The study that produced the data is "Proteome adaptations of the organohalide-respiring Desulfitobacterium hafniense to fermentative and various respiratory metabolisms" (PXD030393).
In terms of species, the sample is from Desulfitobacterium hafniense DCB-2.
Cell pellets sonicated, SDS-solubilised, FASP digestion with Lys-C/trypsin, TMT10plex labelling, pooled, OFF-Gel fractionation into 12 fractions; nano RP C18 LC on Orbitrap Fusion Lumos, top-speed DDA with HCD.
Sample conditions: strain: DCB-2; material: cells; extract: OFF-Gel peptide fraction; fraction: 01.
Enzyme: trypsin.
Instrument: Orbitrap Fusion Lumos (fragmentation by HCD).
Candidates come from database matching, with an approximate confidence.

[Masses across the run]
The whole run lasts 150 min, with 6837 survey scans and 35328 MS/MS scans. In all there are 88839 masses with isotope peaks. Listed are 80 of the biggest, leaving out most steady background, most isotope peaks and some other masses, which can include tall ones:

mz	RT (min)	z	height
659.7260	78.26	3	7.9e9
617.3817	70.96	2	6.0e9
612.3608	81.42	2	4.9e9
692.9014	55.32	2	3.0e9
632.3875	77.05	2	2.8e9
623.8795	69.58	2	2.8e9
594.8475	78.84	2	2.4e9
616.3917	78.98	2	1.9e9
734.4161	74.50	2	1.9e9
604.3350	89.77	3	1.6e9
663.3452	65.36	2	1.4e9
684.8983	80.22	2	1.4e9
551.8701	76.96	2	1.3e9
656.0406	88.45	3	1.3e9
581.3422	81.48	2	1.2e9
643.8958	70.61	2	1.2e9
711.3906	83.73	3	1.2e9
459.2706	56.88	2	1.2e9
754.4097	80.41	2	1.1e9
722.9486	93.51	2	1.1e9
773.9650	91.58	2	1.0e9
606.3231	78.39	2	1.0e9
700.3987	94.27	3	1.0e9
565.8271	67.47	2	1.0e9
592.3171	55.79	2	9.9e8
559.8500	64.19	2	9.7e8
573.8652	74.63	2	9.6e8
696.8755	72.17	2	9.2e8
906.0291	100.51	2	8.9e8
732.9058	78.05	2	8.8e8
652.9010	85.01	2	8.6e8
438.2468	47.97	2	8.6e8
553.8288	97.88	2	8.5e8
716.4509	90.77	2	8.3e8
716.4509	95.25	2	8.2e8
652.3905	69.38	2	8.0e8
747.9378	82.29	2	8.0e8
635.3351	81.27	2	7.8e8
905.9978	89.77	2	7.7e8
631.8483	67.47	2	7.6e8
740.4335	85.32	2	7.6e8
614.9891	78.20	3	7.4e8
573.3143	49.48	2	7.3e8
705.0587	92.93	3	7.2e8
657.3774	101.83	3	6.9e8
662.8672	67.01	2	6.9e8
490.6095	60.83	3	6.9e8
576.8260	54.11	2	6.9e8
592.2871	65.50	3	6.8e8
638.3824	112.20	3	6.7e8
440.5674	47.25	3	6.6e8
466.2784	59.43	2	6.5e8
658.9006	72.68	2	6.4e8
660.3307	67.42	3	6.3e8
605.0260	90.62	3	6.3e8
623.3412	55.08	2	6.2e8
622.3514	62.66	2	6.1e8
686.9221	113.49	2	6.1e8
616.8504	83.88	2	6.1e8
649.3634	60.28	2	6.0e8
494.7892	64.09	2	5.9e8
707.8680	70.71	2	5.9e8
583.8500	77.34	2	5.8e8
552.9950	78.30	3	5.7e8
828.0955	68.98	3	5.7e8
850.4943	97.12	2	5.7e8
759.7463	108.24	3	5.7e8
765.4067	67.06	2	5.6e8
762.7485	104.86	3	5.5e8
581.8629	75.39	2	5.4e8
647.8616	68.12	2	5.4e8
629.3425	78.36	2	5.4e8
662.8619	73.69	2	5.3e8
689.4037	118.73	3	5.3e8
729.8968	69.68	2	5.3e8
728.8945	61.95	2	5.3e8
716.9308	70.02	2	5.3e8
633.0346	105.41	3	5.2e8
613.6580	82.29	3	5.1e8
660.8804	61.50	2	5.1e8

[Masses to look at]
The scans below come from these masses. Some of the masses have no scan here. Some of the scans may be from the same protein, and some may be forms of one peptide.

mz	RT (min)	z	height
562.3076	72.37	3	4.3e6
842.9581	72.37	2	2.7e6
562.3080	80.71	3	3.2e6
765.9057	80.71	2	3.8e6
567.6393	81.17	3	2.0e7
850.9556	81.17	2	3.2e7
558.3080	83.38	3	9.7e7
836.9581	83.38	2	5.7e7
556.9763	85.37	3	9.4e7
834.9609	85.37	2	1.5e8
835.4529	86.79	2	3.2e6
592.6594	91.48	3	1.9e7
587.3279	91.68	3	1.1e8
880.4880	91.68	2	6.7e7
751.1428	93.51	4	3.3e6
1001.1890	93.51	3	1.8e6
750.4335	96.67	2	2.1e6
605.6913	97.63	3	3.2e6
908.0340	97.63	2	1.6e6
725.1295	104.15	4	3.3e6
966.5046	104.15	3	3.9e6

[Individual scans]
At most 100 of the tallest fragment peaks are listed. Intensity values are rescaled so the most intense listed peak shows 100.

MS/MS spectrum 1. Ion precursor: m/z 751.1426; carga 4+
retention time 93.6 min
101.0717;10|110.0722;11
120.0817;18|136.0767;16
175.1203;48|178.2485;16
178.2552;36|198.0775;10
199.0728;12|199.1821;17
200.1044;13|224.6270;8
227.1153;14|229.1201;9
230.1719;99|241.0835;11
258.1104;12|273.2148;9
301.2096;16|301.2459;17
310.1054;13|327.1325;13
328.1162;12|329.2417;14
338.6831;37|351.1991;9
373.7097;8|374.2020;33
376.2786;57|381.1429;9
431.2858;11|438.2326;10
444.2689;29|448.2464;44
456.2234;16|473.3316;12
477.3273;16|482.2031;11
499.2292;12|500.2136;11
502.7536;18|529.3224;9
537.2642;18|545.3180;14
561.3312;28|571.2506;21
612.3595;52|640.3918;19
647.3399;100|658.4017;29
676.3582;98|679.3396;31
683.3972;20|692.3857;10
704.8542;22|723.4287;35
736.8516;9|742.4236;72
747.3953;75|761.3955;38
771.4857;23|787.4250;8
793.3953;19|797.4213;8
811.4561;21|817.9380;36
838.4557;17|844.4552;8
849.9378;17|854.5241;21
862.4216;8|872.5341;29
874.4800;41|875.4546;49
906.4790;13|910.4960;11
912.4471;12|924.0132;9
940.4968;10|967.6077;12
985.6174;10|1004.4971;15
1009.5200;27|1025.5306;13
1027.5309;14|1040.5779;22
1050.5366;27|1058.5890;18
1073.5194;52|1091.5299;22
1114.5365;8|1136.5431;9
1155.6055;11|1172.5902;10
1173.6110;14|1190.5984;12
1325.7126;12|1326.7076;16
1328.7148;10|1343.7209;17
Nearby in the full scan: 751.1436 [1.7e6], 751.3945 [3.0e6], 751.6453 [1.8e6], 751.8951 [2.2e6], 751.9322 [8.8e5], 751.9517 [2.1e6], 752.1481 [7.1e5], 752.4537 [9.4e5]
What each peak is: y_1 +K[TMT6plex] (376.28) | y_2 +T (477.33) | y_3 +Y (640.39) | y_4 +M[Oxidation] (787.43) | y_7 +PDD (1114.54) | y_9 2+ +SR (679.34) | y_10 2+ +D (736.85) | y_11 2+ +L (793.40) | y_12 2+ +I (849.94) | y_13 2+ +I (906.48) | b_1 +[TMT6plex]-A (301.21) | b_2 +M[Oxidation] (448.25) | b_3 +L (561.33) | b_4 +D (676.36) | b_5 +A (747.40) | b_6 +Q (875.45) | b_7 +E (1004.50) | b_8 +S (1091.53) | b_9 +V (1190.60) | y_4-CH4SO (723.43) | y_5-CH4SO (838.46) | y_7-CH4SO (1050.54) | y_9-CH4SO 2+ (647.34) | y_10-CH4SO 2+ (704.85) | y_11-CH4SO 2+ (761.40) | y_12-CH4SO 2+ (817.94) | y_13-CH4SO 2+ (874.48) | b_4-CH4SO (612.36) | b_5-CH4SO (683.40) | b_6-CH4SO (811.46) | b_7-CH4SO (940.50) | b_8-CH4SO (1027.53) | b_8-H2O (1073.52) | b_9-H2O (1172.59) | a_1 (273.21) | int PDD (328.12) | int DSRP (456.22) | imm Q (101.07) | imm Y (136.08) | intact tag (230.17)
Candidates, best first: {"[TMT6plex]-AM[Oxidation]LDAQESVIILDSRPDDM[Oxidation]YTK[TMT6plex]": "very strong"}
From: Rhodanese domain protein (Dhaf_3866, B8FS94)

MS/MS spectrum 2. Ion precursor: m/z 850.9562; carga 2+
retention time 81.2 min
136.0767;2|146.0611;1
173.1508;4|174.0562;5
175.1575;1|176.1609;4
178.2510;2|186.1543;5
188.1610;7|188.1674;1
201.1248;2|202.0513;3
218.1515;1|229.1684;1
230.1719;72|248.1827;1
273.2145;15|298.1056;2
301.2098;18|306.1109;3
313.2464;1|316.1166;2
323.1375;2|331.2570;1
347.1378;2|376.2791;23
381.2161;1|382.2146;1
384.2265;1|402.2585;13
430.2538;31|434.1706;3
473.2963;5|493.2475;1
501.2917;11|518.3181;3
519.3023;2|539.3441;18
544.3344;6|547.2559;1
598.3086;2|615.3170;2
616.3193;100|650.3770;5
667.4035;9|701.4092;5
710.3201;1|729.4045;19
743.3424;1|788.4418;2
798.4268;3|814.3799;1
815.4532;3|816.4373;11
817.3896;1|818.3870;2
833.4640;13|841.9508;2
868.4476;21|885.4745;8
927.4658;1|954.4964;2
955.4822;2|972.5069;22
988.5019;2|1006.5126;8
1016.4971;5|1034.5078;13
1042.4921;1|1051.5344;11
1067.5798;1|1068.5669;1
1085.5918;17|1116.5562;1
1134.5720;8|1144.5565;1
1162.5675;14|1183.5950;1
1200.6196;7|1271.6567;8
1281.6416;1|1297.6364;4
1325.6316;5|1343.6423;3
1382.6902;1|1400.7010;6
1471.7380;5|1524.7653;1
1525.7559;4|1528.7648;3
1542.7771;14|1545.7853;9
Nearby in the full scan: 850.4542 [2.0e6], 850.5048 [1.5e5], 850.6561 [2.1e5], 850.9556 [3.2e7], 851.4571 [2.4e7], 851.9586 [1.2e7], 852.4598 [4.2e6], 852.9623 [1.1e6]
What each peak is: y_1 +K[TMT6plex] (376.28) | y_2 +Y (539.34) | y_3 +Q (667.40) | y_4 +W[Dioxidation] (885.47) | y_5 +S (972.51) | y_6 +I (1085.59) | y_7 +D (1200.62) | y_8 +A (1271.66) | y_9 +E (1400.70) | b_1 +[TMT6plex]-A (301.21) | b_2 +E (430.25) | b_3 +A (501.29) | b_4 +D (616.32) | b_5 +I (729.40) | b_6 +S (816.44) | b_7 +W[Dioxidation] (1034.51) | b_8 +Q (1162.57) | b_9 +Y (1325.63) | y_3-NH3 (650.38) | y_4-NH3 (868.45) | y_5-H2O (954.50) | y_5-NH3 (955.48) | y_6-H2O (1067.58) | y_6-NH3 (1068.57) | y_7-NH3 (1183.60) | y_9-H2O (1382.69) | b_4-H2O (598.31) | b_6-H2O (798.43) | b_7-H2O (1016.50) | b_8-H2O (1144.56) | a_1 (273.21) | a_2 (402.26) | a_3 (473.30) | a_5 (701.41) | a_6 (788.44) | a_7 (1006.51) | a_8 (1134.57) | a_9 (1297.64) | parent-H2O 2+ (841.95) | int IS (201.12) | int EAD-H2O (298.11) | int SW[Dioxidation] (306.11) | int EAD (316.12) | int W[Dioxidation]Q (347.14) | int SW[Dioxidation]Q (434.17) | int ISW[Dioxidation]Q (547.26) | imm Y (136.08) | intact tag (230.17)
Candidates, best first: {"[TMT6plex]-AEADISW[Dioxidation]QYK[TMT6plex]": "strong"}
From: Rhodanese domain protein (Dhaf_3866, B8FS94)

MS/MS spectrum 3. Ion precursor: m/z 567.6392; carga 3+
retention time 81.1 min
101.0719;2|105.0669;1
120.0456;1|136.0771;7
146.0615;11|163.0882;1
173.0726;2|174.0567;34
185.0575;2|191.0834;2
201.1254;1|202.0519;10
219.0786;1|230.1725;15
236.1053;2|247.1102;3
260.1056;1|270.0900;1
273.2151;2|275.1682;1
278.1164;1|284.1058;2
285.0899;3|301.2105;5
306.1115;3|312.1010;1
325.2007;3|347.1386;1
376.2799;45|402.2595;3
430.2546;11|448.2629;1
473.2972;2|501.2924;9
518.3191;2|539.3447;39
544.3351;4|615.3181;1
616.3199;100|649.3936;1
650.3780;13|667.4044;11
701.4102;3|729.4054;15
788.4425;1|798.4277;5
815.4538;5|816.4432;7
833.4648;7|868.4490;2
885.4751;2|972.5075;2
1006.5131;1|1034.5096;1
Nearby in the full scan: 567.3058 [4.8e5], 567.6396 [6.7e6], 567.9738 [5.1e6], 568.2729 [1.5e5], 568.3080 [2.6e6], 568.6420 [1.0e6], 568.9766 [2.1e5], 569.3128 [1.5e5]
Same neutral mass as scan 2, in a different charge state and at about the same time. The peaks in common include that scan's b_5, b_6, b_7, y_1, y_2, y_3, y_4 and y_5.
What each peak is: y_1 +K[TMT6plex] (376.28) | y_2 +Y (539.34) | y_3 +Q (667.40) | y_4 +W[Dioxidation] (885.48) | y_5 +S (972.51) | b_1 +[TMT6plex]-A (301.21) | b_2 +E (430.25) | b_3 +A (501.29) | b_4 +D (616.32) | b_5 +I (729.41) | b_6 +S (816.44) | b_7 +W[Dioxidation] (1034.51) | y_3-H2O (649.39) | y_3-NH3 (650.38) | y_4-NH3 (868.45) | b_6-H2O (798.43) | a_1 (273.22) | a_2 (402.26) | a_3 (473.30) | a_5 (701.41) | a_6 (788.44) | a_7 (1006.51) | int IS (201.13) | int SW[Dioxidation]-CO (278.12) | int SW[Dioxidation] (306.11) | int W[Dioxidation]Q (347.14) | imm Q (101.07) | imm Y (136.08) | intact tag (230.17)
Candidates, best first: {"[TMT6plex]-AEADISW[Dioxidation]QYK[TMT6plex]": "strong"}
From: Rhodanese domain protein (Dhaf_3866, B8FS94)

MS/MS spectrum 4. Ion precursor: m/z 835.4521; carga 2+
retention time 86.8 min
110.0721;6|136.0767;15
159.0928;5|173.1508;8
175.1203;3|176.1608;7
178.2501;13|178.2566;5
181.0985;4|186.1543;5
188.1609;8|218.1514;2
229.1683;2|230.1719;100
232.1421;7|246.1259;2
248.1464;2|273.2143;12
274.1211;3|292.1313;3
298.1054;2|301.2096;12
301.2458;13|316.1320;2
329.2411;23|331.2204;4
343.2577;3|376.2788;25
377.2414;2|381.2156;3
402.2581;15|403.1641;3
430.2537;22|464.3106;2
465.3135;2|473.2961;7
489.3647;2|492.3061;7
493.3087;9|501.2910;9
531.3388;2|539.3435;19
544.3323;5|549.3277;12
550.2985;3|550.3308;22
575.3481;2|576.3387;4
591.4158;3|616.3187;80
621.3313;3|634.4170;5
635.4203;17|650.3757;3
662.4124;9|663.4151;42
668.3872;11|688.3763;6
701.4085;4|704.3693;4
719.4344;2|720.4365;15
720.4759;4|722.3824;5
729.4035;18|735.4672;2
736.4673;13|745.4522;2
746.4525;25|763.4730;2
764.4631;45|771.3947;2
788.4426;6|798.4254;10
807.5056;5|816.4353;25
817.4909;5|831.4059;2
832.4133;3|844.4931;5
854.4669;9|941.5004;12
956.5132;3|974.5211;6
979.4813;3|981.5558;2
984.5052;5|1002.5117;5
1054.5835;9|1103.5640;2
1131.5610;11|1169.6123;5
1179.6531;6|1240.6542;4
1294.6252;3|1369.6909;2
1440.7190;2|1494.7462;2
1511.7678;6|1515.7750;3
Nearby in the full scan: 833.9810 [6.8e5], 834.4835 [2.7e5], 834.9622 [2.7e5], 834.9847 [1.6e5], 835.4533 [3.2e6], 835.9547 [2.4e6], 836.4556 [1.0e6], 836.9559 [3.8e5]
Relative to scan 3, this peptide measures about 31.01 Da lighter. Recurring here: that scan's b_1, b_2, b_3, b_4, b_5, b_6, y_1 and y_2. Shifted by that mass: that scan's y_4 to 854.47, y_5 to 941.50.
What each peak is: y_1 +K[TMT6plex] (376.28) | y_2 +Y (539.34) | y_3 +Q[Deamidated] (668.39) | y_4 +W (854.47) | y_5 +S (941.50) | y_6 +I (1054.58) | y_7 +D (1169.61) | y_8 +A (1240.65) | y_9 +E (1369.69) | b_1 +[TMT6plex]-A (301.21) | b_2 +E (430.25) | b_3 +A (501.29) | b_4 +D (616.32) | b_5 +I (729.40) | b_6 +S (816.44) | b_7 +W (1002.51) | b_8 +Q[Deamidated] (1131.56) | b_9 +Y (1294.63) | y_3-H2O (650.38) | b_6-H2O (798.43) | b_7-H2O (984.51) | a_1 (273.21) | a_2 (402.26) | a_3 (473.30) | a_5 (701.41) | a_6 (788.44) | a_7 (974.52) | a_8 (1103.56) | int SWQ[Deamidated] (403.16) | imm Y (136.08) | imm W (159.09) | intact tag (230.17)
Candidates, best first: {"[TMT6plex]-AEADISWQ[Deamidated]YK[TMT6plex]": "very strong"}
From: Rhodanese domain protein (Dhaf_3866, B8FS94)

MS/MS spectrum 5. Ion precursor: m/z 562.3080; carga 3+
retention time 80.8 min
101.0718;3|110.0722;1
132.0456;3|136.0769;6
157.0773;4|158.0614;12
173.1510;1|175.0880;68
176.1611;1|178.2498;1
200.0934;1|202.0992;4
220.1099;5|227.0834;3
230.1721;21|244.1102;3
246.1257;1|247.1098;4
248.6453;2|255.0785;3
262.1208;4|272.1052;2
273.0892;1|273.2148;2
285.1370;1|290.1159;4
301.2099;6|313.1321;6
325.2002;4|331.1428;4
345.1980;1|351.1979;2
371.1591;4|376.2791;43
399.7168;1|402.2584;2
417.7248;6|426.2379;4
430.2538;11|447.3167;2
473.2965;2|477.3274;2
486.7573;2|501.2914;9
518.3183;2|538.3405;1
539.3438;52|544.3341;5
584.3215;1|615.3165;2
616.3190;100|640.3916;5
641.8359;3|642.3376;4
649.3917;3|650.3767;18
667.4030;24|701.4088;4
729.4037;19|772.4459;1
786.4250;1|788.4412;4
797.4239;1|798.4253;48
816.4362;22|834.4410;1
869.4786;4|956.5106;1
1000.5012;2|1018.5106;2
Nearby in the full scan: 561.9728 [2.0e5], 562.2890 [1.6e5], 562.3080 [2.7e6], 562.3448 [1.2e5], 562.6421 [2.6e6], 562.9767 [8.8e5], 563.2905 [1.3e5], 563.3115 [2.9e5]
Against scan 4, this peptide measures about 15.01 Da heavier. Shared peaks include that scan's b_1, b_2, b_3, b_4, b_5, b_6, y_1 and y_2. Shifted by that mass: that scan's y_4 to 869.48, y_5 to 956.51.
What each peak is: y_1 +K[TMT6plex] (376.28) | y_2 +Y (539.34) | y_3 +Q (667.40) | y_4 +W[Oxidation] (869.48) | y_5 +S (956.51) | b_1 +[TMT6plex]-A (301.21) | b_2 +E (430.25) | b_3 +A (501.29) | b_4 +D (616.32) | b_5 +I (729.40) | b_6 +S (816.44) | b_7 +W[Oxidation] (1018.51) | y_3-H2O (649.39) | y_3-NH3 (650.38) | b_6-H2O (798.43) | b_7-H2O (1000.50) | a_1 (273.21) | a_2 (402.26) | a_3 (473.30) | a_5 (701.41) | a_6 (788.44) | int SW[Oxidation]-CO (262.12) | int SW[Oxidation]-H2O (272.11) | int SW[Oxidation] (290.12) | int W[Oxidation]Q (331.14) | imm Q (101.07) | imm Y (136.08) | intact tag (230.17)
Candidates, best first: {"[TMT6plex]-AEADISW[Oxidation]QYK[TMT6plex]": "strong"}
From: Rhodanese domain protein (Dhaf_3866, B8FS94)

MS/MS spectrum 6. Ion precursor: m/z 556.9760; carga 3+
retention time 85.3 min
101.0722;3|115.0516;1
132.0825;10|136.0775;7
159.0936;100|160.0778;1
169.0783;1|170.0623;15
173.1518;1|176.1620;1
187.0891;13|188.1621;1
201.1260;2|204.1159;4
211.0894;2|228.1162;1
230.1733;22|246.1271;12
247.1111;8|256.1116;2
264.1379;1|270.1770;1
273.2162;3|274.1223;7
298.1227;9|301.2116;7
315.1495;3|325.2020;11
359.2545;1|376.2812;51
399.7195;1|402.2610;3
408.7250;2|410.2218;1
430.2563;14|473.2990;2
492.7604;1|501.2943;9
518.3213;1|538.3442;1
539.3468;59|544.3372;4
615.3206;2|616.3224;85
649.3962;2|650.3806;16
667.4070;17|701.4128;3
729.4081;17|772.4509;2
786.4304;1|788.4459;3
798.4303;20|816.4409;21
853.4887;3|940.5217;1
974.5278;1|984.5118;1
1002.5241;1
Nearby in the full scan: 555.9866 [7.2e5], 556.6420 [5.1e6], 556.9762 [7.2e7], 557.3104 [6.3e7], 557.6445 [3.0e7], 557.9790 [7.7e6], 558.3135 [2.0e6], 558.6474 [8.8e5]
Compared with scan 4, the neutral mass is about 0.98 Da lighter. Shared peaks include that scan's b_2, b_3, b_4, b_5, b_6, b_7, y_1 and y_2. Moved by the same mass: that scan's y_3 to 667.41, y_4 to 853.49, y_5 to 940.52.
What each peak is: y_1 +K[TMT6plex] (376.28) | y_2 +Y (539.35) | y_2 2+ (270.18) | y_3 +Q (667.41) | y_4 +W (853.49) | y_5 +S (940.52) | b_1 +[TMT6plex]-A (301.21) | b_2 +E (430.26) | b_3 +A (501.29) | b_4 +D (616.32) | b_5 +I (729.41) | b_6 +S (816.44) | b_7 +W (1002.52) | y_1-NH3 (359.25) | y_3-H2O (649.40) | y_3-NH3 (650.38) | b_6-H2O (798.43) | b_7-H2O (984.51) | a_1 (273.22) | a_2 (402.26) | a_3 (473.30) | a_5 (701.41) | a_6 (788.45) | a_7 (974.53) | int IS (201.13) | int SW-CO (246.13) | int SW-H2O (256.11) | int SW (274.12) | int WQ (315.15) | imm Q (101.07) | imm Y (136.08) | imm W (159.09) | intact tag (230.17)
Candidates, best first: {"[TMT6plex]-AEADISWQYK[TMT6plex]": "very strong"}
From: Rhodanese domain protein (Dhaf_3866, B8FS94)

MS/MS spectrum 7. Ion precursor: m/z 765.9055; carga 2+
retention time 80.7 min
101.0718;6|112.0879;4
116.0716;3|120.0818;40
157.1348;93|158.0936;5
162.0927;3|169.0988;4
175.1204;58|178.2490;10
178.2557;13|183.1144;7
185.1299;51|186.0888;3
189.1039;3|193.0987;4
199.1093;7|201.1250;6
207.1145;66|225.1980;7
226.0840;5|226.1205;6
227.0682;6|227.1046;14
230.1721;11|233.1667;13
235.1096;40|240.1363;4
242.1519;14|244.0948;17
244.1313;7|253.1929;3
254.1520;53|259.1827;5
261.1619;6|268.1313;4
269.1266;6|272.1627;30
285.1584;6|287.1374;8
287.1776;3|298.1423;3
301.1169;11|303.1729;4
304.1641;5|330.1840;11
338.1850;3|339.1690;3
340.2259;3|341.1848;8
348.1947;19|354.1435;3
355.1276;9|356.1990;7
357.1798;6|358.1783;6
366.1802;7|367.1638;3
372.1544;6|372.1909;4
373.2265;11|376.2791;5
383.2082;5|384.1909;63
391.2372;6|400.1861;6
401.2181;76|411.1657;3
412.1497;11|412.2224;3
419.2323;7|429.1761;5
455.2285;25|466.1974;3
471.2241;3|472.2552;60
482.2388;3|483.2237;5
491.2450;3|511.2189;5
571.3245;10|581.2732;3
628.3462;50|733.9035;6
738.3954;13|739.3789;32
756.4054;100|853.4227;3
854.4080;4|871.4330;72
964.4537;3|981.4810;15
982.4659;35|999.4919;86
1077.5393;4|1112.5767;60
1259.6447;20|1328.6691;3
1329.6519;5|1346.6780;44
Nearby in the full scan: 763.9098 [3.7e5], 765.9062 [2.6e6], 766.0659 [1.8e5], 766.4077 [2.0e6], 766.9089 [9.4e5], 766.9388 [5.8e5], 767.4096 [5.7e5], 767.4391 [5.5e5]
What each peak is: y_1 +R (175.12) | y_2 +E (304.16) | y_3 +P (401.22) | y_4 +A (472.26) | y_5 +V (571.32) | y_6 +G (628.35) | y_7 +Q (756.41) | y_8 +D (871.43) | y_9 +Q (999.49) | y_10 +L (1112.58) | y_11 +F (1259.64) | y_12 +S (1346.68) | b_2 +AI (185.13) | b_3 +S (272.16) | b_4 +F (419.23) | y_1-NH3 (158.09) | y_2-NH3 (287.14) | y_3-H2O (383.21) | y_3-NH3 (384.19) | y_4-NH3 (455.23) | y_7-H2O (738.40) | y_7-NH3 (739.38) | y_8-H2O (853.42) | y_8-NH3 (854.41) | y_9-H2O (981.48) | y_9-NH3 (982.47) | y_9-H2O 2+ (491.25) | y_12-H2O (1328.67) | y_12-NH3 (1329.65) | b_3-H2O (254.15) | a_2 (157.13) | a_4 (391.24) | int AP (169.10) | int IS-H2O (183.11) | int QG (186.09) | int PE-CO (199.11) | int IS (201.13) | int SF-CO (207.11) | int PE (227.10) | int FL-CO (233.17) | int SF (235.11) | int LQ (242.15) | int QD (244.09) | int FL (261.16) | int QGV (285.16) | int APE (298.14) | int DQG (301.12) | int ISF-H2O (330.18) | int ISF (348.19) | int LQD (357.18) | int QDQ (372.15) | int DQGV (400.19) | int QDQG (429.18) | imm Q (101.07) | imm R-NH3 (112.09) | imm F (120.08)
Candidates, best first: {"AISFLQDQGVAPER": "very strong"}
From: Rhodanese domain protein (Dhaf_3866, B8FS94)

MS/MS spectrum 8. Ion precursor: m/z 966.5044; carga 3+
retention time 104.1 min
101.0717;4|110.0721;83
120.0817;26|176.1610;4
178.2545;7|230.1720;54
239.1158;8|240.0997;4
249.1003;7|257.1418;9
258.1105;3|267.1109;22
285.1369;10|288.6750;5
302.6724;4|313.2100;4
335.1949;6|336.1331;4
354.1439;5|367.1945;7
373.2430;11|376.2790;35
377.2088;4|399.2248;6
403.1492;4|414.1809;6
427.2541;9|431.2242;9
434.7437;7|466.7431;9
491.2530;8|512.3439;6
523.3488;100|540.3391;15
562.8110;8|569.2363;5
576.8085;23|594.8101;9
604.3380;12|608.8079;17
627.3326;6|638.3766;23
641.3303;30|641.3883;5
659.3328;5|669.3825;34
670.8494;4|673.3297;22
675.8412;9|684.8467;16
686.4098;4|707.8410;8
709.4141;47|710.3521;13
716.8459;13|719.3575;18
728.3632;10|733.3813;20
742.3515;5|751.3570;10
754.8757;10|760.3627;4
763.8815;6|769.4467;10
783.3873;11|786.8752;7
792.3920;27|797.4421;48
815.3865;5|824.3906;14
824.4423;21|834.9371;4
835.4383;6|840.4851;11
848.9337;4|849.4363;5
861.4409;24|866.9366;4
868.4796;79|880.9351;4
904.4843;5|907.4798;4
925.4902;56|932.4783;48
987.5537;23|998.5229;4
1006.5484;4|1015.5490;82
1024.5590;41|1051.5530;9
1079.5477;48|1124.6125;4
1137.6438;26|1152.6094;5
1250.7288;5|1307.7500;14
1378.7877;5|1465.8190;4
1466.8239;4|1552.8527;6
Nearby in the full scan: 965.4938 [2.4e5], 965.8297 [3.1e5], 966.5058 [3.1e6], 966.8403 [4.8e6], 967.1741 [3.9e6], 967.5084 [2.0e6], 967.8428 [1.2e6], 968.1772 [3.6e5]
What each peak is: y_1 +K[TMT6plex] (376.28) | y_2 +F (523.35) | y_3 +D (638.38) | y_4 +A (709.41) | y_5 +D (824.44) | y_6 +T (925.49) | y_7 +V (1024.56) | y_8 +L (1137.64) | y_9 +L (1250.73) | y_10 +G (1307.75) | y_11 +A (1378.79) | y_12 +S (1465.82) | y_13 +S (1552.85) | b_1 +[TMT6plex]-M[Oxidation] (377.21) | b_2 +N (491.25) | b_3 +L (604.34) | b_4 +E (733.38) | b_5 +Q (861.44) | b_6 +A (932.48) | b_7 +F (1079.55) | b_8 2+ +H (608.81) | b_9 2+ +E (673.33) | b_10 2+ +S (716.85) | b_11 2+ +S (760.36) | b_13 2+ +AG (824.39) | b_14 2+ +L (880.94) | y_6-H2O (907.48) | y_7-H2O (1006.55) | b_2-CH4SO (427.25) | b_3-CH4SO (540.34) | b_4-CH4SO (669.38) | b_5-CH4SO (797.44) | b_6-CH4SO (868.48) | b_7-CH4SO (1015.55) | b_8-CH4SO (1152.61) | b_10-H2O 2+ (707.84) | b_11-H2O 2+ (751.36) | b_12-H2O 2+ (786.88) | b_13-H2O 2+ (815.39) | a_6 (904.48) | a_7 (1051.55) | int HE-CO (239.12) | int EQ-H2O (240.10) | int HE-H2O (249.10) | int FH-CO (257.14) | int EQ (258.11) | int HE (267.11) | int FH (285.14) | int HES-H2O (336.13) | int HES (354.14) | int TDAD (403.15) | int FHE (414.18) | imm Q (101.07) | imm H (110.07) | imm F (120.08) | intact tag (230.17) | y_12 iso1 (1466.82)
Candidates, best first: {"[TMT6plex]-M[Oxidation]NLEQAFHESSAGLLVTDADFK[TMT6plex]": "very strong"}
From: PAS domain-containing protein (Dhaf_2274, B8FSU4)

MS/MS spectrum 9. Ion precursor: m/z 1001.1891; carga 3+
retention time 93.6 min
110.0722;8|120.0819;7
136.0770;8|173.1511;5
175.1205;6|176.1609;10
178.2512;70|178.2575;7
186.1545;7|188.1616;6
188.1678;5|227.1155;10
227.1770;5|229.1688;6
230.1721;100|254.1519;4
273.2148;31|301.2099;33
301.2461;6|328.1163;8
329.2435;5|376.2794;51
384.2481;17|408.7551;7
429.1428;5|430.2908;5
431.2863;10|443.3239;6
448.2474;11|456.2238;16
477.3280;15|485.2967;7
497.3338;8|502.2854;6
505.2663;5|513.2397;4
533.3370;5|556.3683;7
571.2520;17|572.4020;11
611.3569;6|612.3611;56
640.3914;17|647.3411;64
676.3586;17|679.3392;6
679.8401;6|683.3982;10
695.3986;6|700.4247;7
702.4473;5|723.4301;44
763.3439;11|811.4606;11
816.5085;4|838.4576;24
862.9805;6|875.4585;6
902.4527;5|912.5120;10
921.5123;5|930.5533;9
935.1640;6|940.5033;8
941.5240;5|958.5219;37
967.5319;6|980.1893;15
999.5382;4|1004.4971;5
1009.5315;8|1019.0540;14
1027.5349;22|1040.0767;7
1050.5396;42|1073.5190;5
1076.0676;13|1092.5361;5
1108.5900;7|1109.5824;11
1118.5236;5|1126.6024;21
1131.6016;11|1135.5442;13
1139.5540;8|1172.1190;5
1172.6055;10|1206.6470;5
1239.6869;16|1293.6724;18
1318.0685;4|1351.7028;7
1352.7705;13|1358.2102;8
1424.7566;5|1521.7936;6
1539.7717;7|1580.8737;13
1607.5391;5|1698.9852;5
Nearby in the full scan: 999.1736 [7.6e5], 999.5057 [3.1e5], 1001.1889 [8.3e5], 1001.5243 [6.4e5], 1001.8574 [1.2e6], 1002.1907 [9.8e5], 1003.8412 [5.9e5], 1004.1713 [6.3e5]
Same neutral mass as scan 1, in a different charge state and at about the same time. The peaks in common include scan 1's b_2, b_4, b_6, b_7, y_1, y_2, y_3 and y_9 2+.
What each peak is: y_1 +K[TMT6plex] (376.28) | y_2 +T (477.33) | y_3 +Y (640.39) | y_5 +DM[Oxidation] (902.45) | y_9 2+ (679.34) | y_15 2+ (999.54) | b_1 +[TMT6plex]-A (301.21) | b_2 +M[Oxidation] (448.25) | b_4 +LD (676.36) | b_6 +AQ (875.46) | b_7 +E (1004.50) | b_17 2+ (1050.54) | y_4-CH4SO (723.43) | y_5-CH4SO (838.46) | y_8-CH4SO (1206.65) | y_9-CH4SO (1293.67) | y_9-CH4SO 2+ (647.34) | y_11-CH4SO (1521.79) | y_15-CH4SO 2+ (967.53) | b_2-CH4SO (384.25) | b_3-CH4SO (497.33) | b_4-CH4SO (612.36) | b_5-CH4SO (683.40) | b_6-CH4SO (811.46) | b_7-CH4SO (940.50) | b_8-CH4SO (1027.53) | b_8-H2O (1073.52) | b_9-CH4SO (1126.60) | b_9-H2O (1172.61) | b_10-CH4SO (1239.69) | b_11-CH4SO (1352.77) | a_1 (273.21) | a_3 (533.34) | int PDD (328.12) | int DSRP (456.22) | imm Y (136.08) | intact tag (230.17) | y_9 2+ iso1 (679.84)
Candidates, best first: {"[TMT6plex]-AM[Oxidation]LDAQESVIILDSRPDDM[Oxidation]YTK[TMT6plex]": "strong"}
From: Rhodanese domain protein (Dhaf_3866, B8FS94)

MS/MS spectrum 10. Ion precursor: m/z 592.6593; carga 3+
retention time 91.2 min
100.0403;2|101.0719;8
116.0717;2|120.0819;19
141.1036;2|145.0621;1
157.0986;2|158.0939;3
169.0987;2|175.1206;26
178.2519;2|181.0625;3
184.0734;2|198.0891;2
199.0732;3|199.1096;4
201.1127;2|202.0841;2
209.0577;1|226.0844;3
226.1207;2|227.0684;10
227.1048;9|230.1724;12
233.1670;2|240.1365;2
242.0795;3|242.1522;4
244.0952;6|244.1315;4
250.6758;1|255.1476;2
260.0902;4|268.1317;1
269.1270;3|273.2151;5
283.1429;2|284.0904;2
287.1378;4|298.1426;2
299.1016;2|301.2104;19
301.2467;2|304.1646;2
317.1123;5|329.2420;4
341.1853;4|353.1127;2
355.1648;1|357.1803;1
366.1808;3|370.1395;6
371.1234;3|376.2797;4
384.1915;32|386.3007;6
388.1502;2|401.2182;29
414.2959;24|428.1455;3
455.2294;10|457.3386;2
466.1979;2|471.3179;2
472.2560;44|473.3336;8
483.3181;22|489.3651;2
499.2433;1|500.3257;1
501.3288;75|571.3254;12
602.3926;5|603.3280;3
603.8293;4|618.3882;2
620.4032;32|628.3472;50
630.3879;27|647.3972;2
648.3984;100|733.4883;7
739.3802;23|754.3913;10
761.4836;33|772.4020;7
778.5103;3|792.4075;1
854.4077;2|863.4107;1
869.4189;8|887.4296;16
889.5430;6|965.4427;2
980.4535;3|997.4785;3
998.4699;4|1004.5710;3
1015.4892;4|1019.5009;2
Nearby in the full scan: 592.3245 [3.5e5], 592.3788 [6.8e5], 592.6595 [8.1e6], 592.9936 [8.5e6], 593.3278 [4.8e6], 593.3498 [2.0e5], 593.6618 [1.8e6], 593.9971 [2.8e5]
What each peak is: no ion series assigned
Candidates, best first: no reliable match

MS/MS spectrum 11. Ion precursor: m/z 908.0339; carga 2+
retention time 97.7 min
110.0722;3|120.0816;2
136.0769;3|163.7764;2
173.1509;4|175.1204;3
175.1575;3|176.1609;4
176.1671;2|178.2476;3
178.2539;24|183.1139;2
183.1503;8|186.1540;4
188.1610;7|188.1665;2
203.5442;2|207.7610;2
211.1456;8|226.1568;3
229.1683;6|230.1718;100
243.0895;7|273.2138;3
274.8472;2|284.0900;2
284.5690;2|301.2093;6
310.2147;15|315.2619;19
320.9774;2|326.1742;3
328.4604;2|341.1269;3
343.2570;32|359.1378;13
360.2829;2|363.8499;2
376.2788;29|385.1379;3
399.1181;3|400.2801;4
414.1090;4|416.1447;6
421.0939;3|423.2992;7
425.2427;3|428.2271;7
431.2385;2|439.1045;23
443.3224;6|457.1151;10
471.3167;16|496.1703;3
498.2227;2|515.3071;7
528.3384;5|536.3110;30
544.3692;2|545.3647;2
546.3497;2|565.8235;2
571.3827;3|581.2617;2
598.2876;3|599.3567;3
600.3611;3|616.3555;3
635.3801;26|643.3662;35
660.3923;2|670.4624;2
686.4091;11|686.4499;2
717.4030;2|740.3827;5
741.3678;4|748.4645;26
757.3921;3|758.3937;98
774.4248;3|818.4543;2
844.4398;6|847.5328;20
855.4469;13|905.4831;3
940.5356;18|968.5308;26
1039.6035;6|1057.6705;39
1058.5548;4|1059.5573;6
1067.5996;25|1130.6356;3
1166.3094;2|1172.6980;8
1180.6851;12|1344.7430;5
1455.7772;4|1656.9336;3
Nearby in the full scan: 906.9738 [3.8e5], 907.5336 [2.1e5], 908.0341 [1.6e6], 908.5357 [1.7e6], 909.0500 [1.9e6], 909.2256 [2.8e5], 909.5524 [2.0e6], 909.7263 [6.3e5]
What each peak is: y_1 +K[TMT6plex] (376.28) | y_2 +C[Carbamidomethyl] (536.31) | y_3 +V (635.38) | y_4 +I (748.46) | y_5 +V (847.53) | y_7 +PI (1057.67) | y_8 +D (1172.70) | y_10 +GD (1344.74) | b_1 +[TMT6plex]-L (343.26) | b_2 +Q (471.32) | b_3 +G (528.34) | b_4 +D (643.37) | b_5 +D (758.39) | b_6 +P (855.45) | b_7 +I (968.53) | b_8 +V (1067.60) | b_9 +I (1180.69) | y_11-NH3 (1455.78) | b_5-H2O (740.38) | b_5-NH3 (741.37) | a_1 (315.26) | a_2 (443.32) | a_7 (940.54) | a_8 (1039.60) | int PI-CO (183.15) | int PI (211.15) | int PIV (310.21) | int DPI (326.17) | int GDDP (385.14) | int QGDD (416.14) | int PIVI (423.30) | int DPIV (425.24) | intact tag (230.17)
Candidates, best first: {"[TMT6plex]-LQGDDPIVIVC[Carbamidomethyl]K[TMT6plex]": "very strong"}
From: Rhodanese domain protein (Dhaf_3866, B8FS94)

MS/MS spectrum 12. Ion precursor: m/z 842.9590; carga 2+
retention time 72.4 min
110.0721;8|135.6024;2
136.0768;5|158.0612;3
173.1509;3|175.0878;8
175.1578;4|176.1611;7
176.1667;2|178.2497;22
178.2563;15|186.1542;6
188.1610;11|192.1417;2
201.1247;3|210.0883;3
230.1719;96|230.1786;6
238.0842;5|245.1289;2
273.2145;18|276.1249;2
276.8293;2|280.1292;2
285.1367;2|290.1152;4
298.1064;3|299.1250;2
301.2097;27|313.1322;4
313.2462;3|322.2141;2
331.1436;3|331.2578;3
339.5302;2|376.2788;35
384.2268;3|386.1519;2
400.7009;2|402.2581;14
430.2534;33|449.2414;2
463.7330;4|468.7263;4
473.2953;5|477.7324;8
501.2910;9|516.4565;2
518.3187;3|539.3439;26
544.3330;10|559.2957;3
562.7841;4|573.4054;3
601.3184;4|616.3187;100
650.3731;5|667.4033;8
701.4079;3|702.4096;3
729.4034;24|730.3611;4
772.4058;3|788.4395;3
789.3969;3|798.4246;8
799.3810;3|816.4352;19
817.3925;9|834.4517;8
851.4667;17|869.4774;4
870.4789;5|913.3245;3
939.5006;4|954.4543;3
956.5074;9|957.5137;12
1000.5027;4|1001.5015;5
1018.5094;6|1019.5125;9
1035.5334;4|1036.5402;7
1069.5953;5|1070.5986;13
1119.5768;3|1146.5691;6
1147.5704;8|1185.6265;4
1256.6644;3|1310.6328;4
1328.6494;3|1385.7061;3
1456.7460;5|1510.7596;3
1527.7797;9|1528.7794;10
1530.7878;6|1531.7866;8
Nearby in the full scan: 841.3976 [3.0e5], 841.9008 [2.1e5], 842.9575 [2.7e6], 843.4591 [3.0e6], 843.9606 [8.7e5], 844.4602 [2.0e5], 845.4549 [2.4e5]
The same neutral mass as scan 5, in a different charge state, but 8 min earlier. Shared peaks include that scan's b_5, b_6, b_7, y_1, y_2, y_3, y_4 and y_5.
What each peak is: y_1 +K[TMT6plex] (376.28) | y_2 +Y (539.34) | y_3 +Q (667.40) | y_4 +W[Oxidation] (869.48) | y_5 +S (956.51) | y_6 +I (1069.60) | b_1 +[TMT6plex]-A (301.21) | b_2 +E (430.25) | b_3 +A (501.29) | b_4 +D (616.32) | b_5 +I (729.40) | b_6 +S (816.44) | b_7 +W[Oxidation] (1018.51) | b_8 +Q (1146.57) | y_3-NH3 (650.37) | y_4-H2O (851.47) | b_6-H2O (798.42) | b_7-H2O (1000.50) | a_1 (273.21) | a_2 (402.26) | a_3 (473.30) | a_5 (701.41) | a_6 (788.44) | parent-NH3 2+ (834.45) | int IS (201.12) | int SW[Oxidation] (290.12) | int W[Oxidation]Q (331.14) | imm Y (136.08) | intact tag (230.17) | b_8 iso1 (1147.57)
Candidates, best first: {"[TMT6plex]-AEADISW[Oxidation]QYK[TMT6plex]": "strong"}
From: Rhodanese domain protein (Dhaf_3866, B8FS94)

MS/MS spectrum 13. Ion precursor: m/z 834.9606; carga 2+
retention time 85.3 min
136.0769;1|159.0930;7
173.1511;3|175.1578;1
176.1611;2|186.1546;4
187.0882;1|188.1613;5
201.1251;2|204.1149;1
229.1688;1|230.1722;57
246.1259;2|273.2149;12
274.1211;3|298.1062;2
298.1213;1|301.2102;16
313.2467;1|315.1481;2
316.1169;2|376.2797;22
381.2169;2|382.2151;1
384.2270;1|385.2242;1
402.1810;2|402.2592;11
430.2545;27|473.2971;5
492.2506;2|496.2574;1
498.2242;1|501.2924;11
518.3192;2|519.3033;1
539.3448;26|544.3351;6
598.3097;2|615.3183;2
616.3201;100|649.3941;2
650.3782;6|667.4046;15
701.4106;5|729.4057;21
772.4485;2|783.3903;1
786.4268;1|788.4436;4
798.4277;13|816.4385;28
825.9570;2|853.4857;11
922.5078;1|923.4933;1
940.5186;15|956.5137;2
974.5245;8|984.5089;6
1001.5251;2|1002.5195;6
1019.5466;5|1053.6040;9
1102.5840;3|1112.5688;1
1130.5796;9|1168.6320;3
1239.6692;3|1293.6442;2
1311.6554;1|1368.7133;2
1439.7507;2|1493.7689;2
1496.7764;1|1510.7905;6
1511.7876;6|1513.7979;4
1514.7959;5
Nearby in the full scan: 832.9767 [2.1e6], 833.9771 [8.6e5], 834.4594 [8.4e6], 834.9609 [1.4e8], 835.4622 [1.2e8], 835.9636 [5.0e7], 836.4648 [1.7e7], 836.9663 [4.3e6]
The same neutral mass as scan 6, in a different charge state and at about the same time. Shared peaks include that scan's b_5, b_6, b_7, y_1, y_2, y_3, y_4 and y_5.
What each peak is: y_1 +K[TMT6plex] (376.28) | y_2 +Y (539.34) | y_3 +Q (667.40) | y_4 +W (853.49) | y_5 +S (940.52) | y_6 +I (1053.60) | y_7 +D (1168.63) | y_8 +A (1239.67) | y_9 +E (1368.71) | b_1 +[TMT6plex]-A (301.21) | b_2 +E (430.25) | b_3 +A (501.29) | b_4 +D (616.32) | b_5 +I (729.41) | b_6 +S (816.44) | b_7 +W (1002.52) | b_8 +Q (1130.58) | b_9 +Y (1293.64) | y_3-H2O (649.39) | y_3-NH3 (650.38) | y_5-H2O (922.51) | y_5-NH3 (923.49) | b_4-H2O (598.31) | b_6-H2O (798.43) | b_7-H2O (984.51) | b_8-H2O (1112.57) | a_1 (273.21) | a_2 (402.26) | a_3 (473.30) | a_5 (701.41) | a_6 (788.44) | a_7 (974.52) | a_8 (1102.58) | parent-H2O 2+ (825.96) | int IS (201.13) | int SW-CO (246.13) | int SW (274.12) | int EAD-H2O (298.11) | int WQ (315.15) | int EAD (316.12) | int SWQ (402.18) | imm Y (136.08) | imm W (159.09) | intact tag (230.17)
Candidates, best first: {"[TMT6plex]-AEADISWQYK[TMT6plex]": "very strong"}
From: Rhodanese domain protein (Dhaf_3866, B8FS94)

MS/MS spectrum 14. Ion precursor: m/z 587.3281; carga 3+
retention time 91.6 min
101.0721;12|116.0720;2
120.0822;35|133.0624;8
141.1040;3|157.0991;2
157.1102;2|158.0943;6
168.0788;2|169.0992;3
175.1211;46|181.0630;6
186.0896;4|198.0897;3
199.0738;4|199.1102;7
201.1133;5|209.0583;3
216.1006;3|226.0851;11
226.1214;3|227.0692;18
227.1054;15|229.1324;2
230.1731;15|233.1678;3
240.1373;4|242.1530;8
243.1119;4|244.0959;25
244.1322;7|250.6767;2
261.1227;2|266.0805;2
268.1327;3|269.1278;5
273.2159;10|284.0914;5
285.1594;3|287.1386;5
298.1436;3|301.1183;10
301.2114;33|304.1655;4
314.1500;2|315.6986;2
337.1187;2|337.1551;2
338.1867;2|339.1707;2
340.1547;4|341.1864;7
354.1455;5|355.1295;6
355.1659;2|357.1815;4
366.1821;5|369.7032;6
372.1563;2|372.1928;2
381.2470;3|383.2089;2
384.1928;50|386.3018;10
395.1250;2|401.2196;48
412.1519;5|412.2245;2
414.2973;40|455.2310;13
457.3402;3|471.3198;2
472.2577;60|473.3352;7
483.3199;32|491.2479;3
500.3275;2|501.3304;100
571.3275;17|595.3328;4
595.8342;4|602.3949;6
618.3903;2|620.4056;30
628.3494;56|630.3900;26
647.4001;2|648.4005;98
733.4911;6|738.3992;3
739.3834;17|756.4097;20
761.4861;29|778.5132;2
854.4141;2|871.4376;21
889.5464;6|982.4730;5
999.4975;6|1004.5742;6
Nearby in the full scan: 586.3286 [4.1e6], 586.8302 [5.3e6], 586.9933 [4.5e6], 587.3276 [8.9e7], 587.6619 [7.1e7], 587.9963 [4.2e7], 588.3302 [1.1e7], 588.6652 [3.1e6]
Against scan 7, this peptide measures about 229.17 Da heavier. Shared peaks include scan 7's y_2, y_3, y_4, y_5, y_6, y_7, y_8 and y_9. Shifted by that mass: scan 7's b_2 to 414.30, b_3 to 501.33, b_4 to 648.40.
What each peak is: y_1 +R (175.12) | y_2 +E (304.17) | y_3 +P (401.22) | y_3 2+ (201.11) | y_4 +A (472.26) | y_5 +V (571.33) | y_6 +G (628.35) | y_7 +Q (756.41) | y_8 +D (871.44) | y_9 +Q (999.50) | b_1 +[TMT6plex]-A (301.21) | b_2 +I (414.30) | b_3 +S (501.33) | b_4 +F (648.40) | b_5 +L (761.49) | b_6 +Q (889.55) | b_7 +D (1004.57) | y_1-H2O (157.11) | y_1-NH3 (158.09) | y_2-NH3 (287.14) | y_3-H2O (383.21) | y_3-NH3 (384.19) | y_4-NH3 (455.23) | y_7-H2O (738.40) | y_7-NH3 (739.38) | y_7-H2O 2+ (369.70) | y_8-NH3 (854.41) | y_9-NH3 (982.47) | y_9-H2O 2+ (491.25) | b_3-H2O (483.32) | b_4-H2O (630.39) | a_1 (273.22) | a_2 (386.30) | a_3 (473.34) | a_4 (620.41) | a_5 (733.49) | int AP-CO (141.10) | int GV (157.10) | int AP (169.10) | int QG (186.09) | int PE-CO (199.11) | int QD-CO (216.10) | int PE (227.11) | int LQ (242.15) | int QD (244.10) | int QGV (285.16) | int APE (298.14) | int DQG (301.12) | int LQD (357.18) | int QDQ (372.16) | imm Q (101.07) | imm F (120.08) | intact tag (230.17)
Candidates, best first: {"[TMT6plex]-AISFLQDQGVAPER": "very strong"}
From: Rhodanese domain protein (Dhaf_3866, B8FS94)

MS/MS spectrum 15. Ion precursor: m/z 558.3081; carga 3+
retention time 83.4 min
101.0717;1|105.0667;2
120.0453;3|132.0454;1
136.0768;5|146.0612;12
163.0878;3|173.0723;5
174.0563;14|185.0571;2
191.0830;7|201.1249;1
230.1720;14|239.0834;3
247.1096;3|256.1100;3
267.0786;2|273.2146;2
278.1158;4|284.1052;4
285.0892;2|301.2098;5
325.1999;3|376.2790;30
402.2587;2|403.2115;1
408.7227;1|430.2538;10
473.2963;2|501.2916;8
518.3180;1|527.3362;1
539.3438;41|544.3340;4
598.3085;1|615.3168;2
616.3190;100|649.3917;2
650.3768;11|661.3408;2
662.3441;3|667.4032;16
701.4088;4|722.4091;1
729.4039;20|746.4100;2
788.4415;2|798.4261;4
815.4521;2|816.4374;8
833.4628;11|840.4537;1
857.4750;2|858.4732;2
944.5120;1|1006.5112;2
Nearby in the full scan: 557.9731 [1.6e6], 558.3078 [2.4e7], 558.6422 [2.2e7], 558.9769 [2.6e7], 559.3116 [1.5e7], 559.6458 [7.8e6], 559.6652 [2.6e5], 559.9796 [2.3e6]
Compared with scan 13, this peptide measures about 4.00 Da heavier. Shared peaks include scan 13's b_2, b_3, b_4, b_5, b_6, y_1, y_2 and y_3. Moved by the same mass: scan 13's b_7 to 1006.51, y_4 to 857.48, y_5 to 944.51.
What each peak is: y_1 +K[TMT6plex] (376.28) | y_2 +Y (539.34) | y_3 +Q (667.40) | y_4 +W[Trp->Kynurenin] (857.48) | y_5 +S (944.51) | b_1 +[TMT6plex]-A (301.21) | b_2 +E (430.25) | b_3 +A (501.29) | b_4 +D (616.32) | b_5 +I (729.40) | b_6 +S (816.44) | b_7 +W[Trp->Kynurenin] (1006.51) | y_3-H2O (649.39) | y_3-NH3 (650.38) | y_4-NH3 (840.45) | b_4-H2O (598.31) | b_6-H2O (798.43) | a_1 (273.21) | a_2 (402.26) | a_3 (473.30) | a_5 (701.41) | a_6 (788.44) | int IS (201.12) | int SW[Trp->Kynurenin] (278.12) | imm Q (101.07) | imm Y (136.08) | intact tag (230.17) | y_4 iso1 (858.47)
Candidates, best first: {"[TMT6plex]-AEADISW[Trp->Kynurenin]QYK[TMT6plex]": "strong"}
From: Rhodanese domain protein (Dhaf_3866, B8FS94)

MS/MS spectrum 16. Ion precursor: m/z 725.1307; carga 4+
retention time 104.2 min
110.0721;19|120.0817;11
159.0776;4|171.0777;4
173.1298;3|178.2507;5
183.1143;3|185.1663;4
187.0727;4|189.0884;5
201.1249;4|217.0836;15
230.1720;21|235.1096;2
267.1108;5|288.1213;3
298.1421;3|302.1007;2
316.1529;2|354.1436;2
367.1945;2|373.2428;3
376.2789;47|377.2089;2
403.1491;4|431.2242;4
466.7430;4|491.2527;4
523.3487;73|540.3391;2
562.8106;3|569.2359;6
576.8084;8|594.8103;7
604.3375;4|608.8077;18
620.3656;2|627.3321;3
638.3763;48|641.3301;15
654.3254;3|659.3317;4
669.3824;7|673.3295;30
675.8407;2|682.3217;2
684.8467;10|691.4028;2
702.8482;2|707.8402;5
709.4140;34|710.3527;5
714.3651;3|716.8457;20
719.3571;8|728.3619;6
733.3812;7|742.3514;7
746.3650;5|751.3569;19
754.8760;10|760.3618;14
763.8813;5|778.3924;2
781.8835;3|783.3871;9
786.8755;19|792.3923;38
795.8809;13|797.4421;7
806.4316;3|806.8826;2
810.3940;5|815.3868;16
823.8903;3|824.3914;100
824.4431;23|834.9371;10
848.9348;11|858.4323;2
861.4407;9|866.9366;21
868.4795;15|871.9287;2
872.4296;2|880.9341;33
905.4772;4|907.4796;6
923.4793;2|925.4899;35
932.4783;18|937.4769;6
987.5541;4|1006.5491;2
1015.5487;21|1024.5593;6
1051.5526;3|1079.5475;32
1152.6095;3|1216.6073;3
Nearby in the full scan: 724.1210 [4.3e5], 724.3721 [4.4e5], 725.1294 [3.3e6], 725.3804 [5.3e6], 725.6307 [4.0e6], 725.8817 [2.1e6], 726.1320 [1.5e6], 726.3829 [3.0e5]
The same neutral mass as scan 8, at another charge and at about the same time. The peaks in common include that scan's b_14 2+, y_1, y_2, y_3, y_4, y_5, y_6 and y_7.
What each peak is: y_1 +K[TMT6plex] (376.28) | y_2 +F (523.35) | y_3 +D (638.38) | y_4 +A (709.41) | y_5 +D (824.44) | y_6 +T (925.49) | y_7 +V (1024.56) | b_1 +[TMT6plex]-M[Oxidation] (377.21) | b_2 +N (491.25) | b_3 +L (604.34) | b_4 +E (733.38) | b_5 +Q (861.44) | b_6 +A (932.48) | b_7 +F (1079.55) | b_8 +H (1216.61) | b_8 2+ (608.81) | b_9 2+ +E (673.33) | b_10 2+ +S (716.85) | b_11 2+ +S (760.36) | b_12 2+ +A (795.88) | b_13 2+ +G (824.39) | b_14 2+ +L (880.93) | b_15 2+ +L (937.48) | y_3-H2O (620.37) | y_4-H2O (691.40) | y_5-H2O (806.43) | y_6-H2O (907.48) | y_7-H2O (1006.55) | b_3-CH4SO (540.34) | b_4-CH4SO (669.38) | b_5-CH4SO (797.44) | b_6-CH4SO (868.48) | b_7-CH4SO (1015.55) | b_8-CH4SO (1152.61) | b_10-H2O 2+ (707.84) | b_11-H2O 2+ (751.36) | b_12-H2O 2+ (786.88) | b_13-H2O 2+ (815.39) | b_14-H2O 2+ (871.93) | b_14-NH3 2+ (872.43) | a_7 (1051.55) | int SA (159.08) | int VT-CO (173.13) | int VT-H2O (183.11) | int DA (187.07) | int ES-CO (189.09) | int VT (201.12) | int ES (217.08) | int HE (267.11) | int TDA (288.12) | int VTD-H2O (298.14) | int DAD (302.10) | int VTD (316.15) | int HES (354.14) | int TDAD (403.15) | imm H (110.07) | imm F (120.08) | intact tag (230.17)
Candidates, best first: {"[TMT6plex]-M[Oxidation]NLEQAFHESSAGLLVTDADFK[TMT6plex]": "very strong"}
From: PAS domain-containing protein (Dhaf_2274, B8FSU4)

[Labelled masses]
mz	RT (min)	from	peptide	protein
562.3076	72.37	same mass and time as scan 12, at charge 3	[TMT6plex]-AEADISW[Oxidation]QYK[TMT6plex]	Rhodanese domain protein (B8FS94)
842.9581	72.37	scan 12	[TMT6plex]-AEADISW[Oxidation]QYK[TMT6plex]	Rhodanese domain protein (B8FS94)
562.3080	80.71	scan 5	[TMT6plex]-AEADISW[Oxidation]QYK[TMT6plex]	Rhodanese domain protein (B8FS94)
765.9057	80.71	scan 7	AISFLQDQGVAPER	Rhodanese domain protein (B8FS94)
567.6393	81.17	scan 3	[TMT6plex]-AEADISW[Dioxidation]QYK[TMT6plex]	Rhodanese domain protein (B8FS94)
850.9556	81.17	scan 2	[TMT6plex]-AEADISW[Dioxidation]QYK[TMT6plex]	Rhodanese domain protein (B8FS94)
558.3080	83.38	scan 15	[TMT6plex]-AEADISW[Trp->Kynurenin]QYK[TMT6plex]	Rhodanese domain protein (B8FS94)
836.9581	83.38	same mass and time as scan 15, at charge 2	[TMT6plex]-AEADISW[Trp->Kynurenin]QYK[TMT6plex]	Rhodanese domain protein (B8FS94)
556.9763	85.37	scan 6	[TMT6plex]-AEADISWQYK[TMT6plex]	Rhodanese domain protein (B8FS94)
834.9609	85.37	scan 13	[TMT6plex]-AEADISWQYK[TMT6plex]	Rhodanese domain protein (B8FS94)
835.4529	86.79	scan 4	[TMT6plex]-AEADISWQ[Deamidated]YK[TMT6plex]	Rhodanese domain protein (B8FS94)
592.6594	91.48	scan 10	unassigned	-
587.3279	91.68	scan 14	[TMT6plex]-AISFLQDQGVAPER	Rhodanese domain protein (B8FS94)
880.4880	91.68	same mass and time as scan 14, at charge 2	[TMT6plex]-AISFLQDQGVAPER	Rhodanese domain protein (B8FS94)
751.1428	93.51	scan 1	[TMT6plex]-AM[Oxidation]LDAQESVIILDSRPDDM[Oxidation]YTK[TMT6plex]	Rhodanese domain protein (B8FS94)
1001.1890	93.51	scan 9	[TMT6plex]-AM[Oxidation]LDAQESVIILDSRPDDM[Oxidation]YTK[TMT6plex]	Rhodanese domain protein (B8FS94)
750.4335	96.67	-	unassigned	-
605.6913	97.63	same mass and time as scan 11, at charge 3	[TMT6plex]-LQGDDPIVIVC[Carbamidomethyl]K[TMT6plex]	Rhodanese domain protein (B8FS94)
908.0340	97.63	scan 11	[TMT6plex]-LQGDDPIVIVC[Carbamidomethyl]K[TMT6plex]	Rhodanese domain protein (B8FS94)
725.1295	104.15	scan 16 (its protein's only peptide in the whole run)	[TMT6plex]-M[Oxidation]NLEQAFHESSAGLLVTDADFK[TMT6plex]	PAS domain-containing protein (B8FSU4) (rests on one peptide)
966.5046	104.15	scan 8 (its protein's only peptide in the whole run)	[TMT6plex]-M[Oxidation]NLEQAFHESSAGLLVTDADFK[TMT6plex]	PAS domain-containing protein (B8FSU4) (rests on one peptide)

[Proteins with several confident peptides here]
- Scans 1, 2, 3, 4, 5, 6, 7, 9, 11, 12, 13, 14 and 15: 4 peptides of Rhodanese domain protein (Dhaf_3866, B8FS94). These scans cover residues 39-48, 55-76, 106-117 and 126-139 of its 166 residues.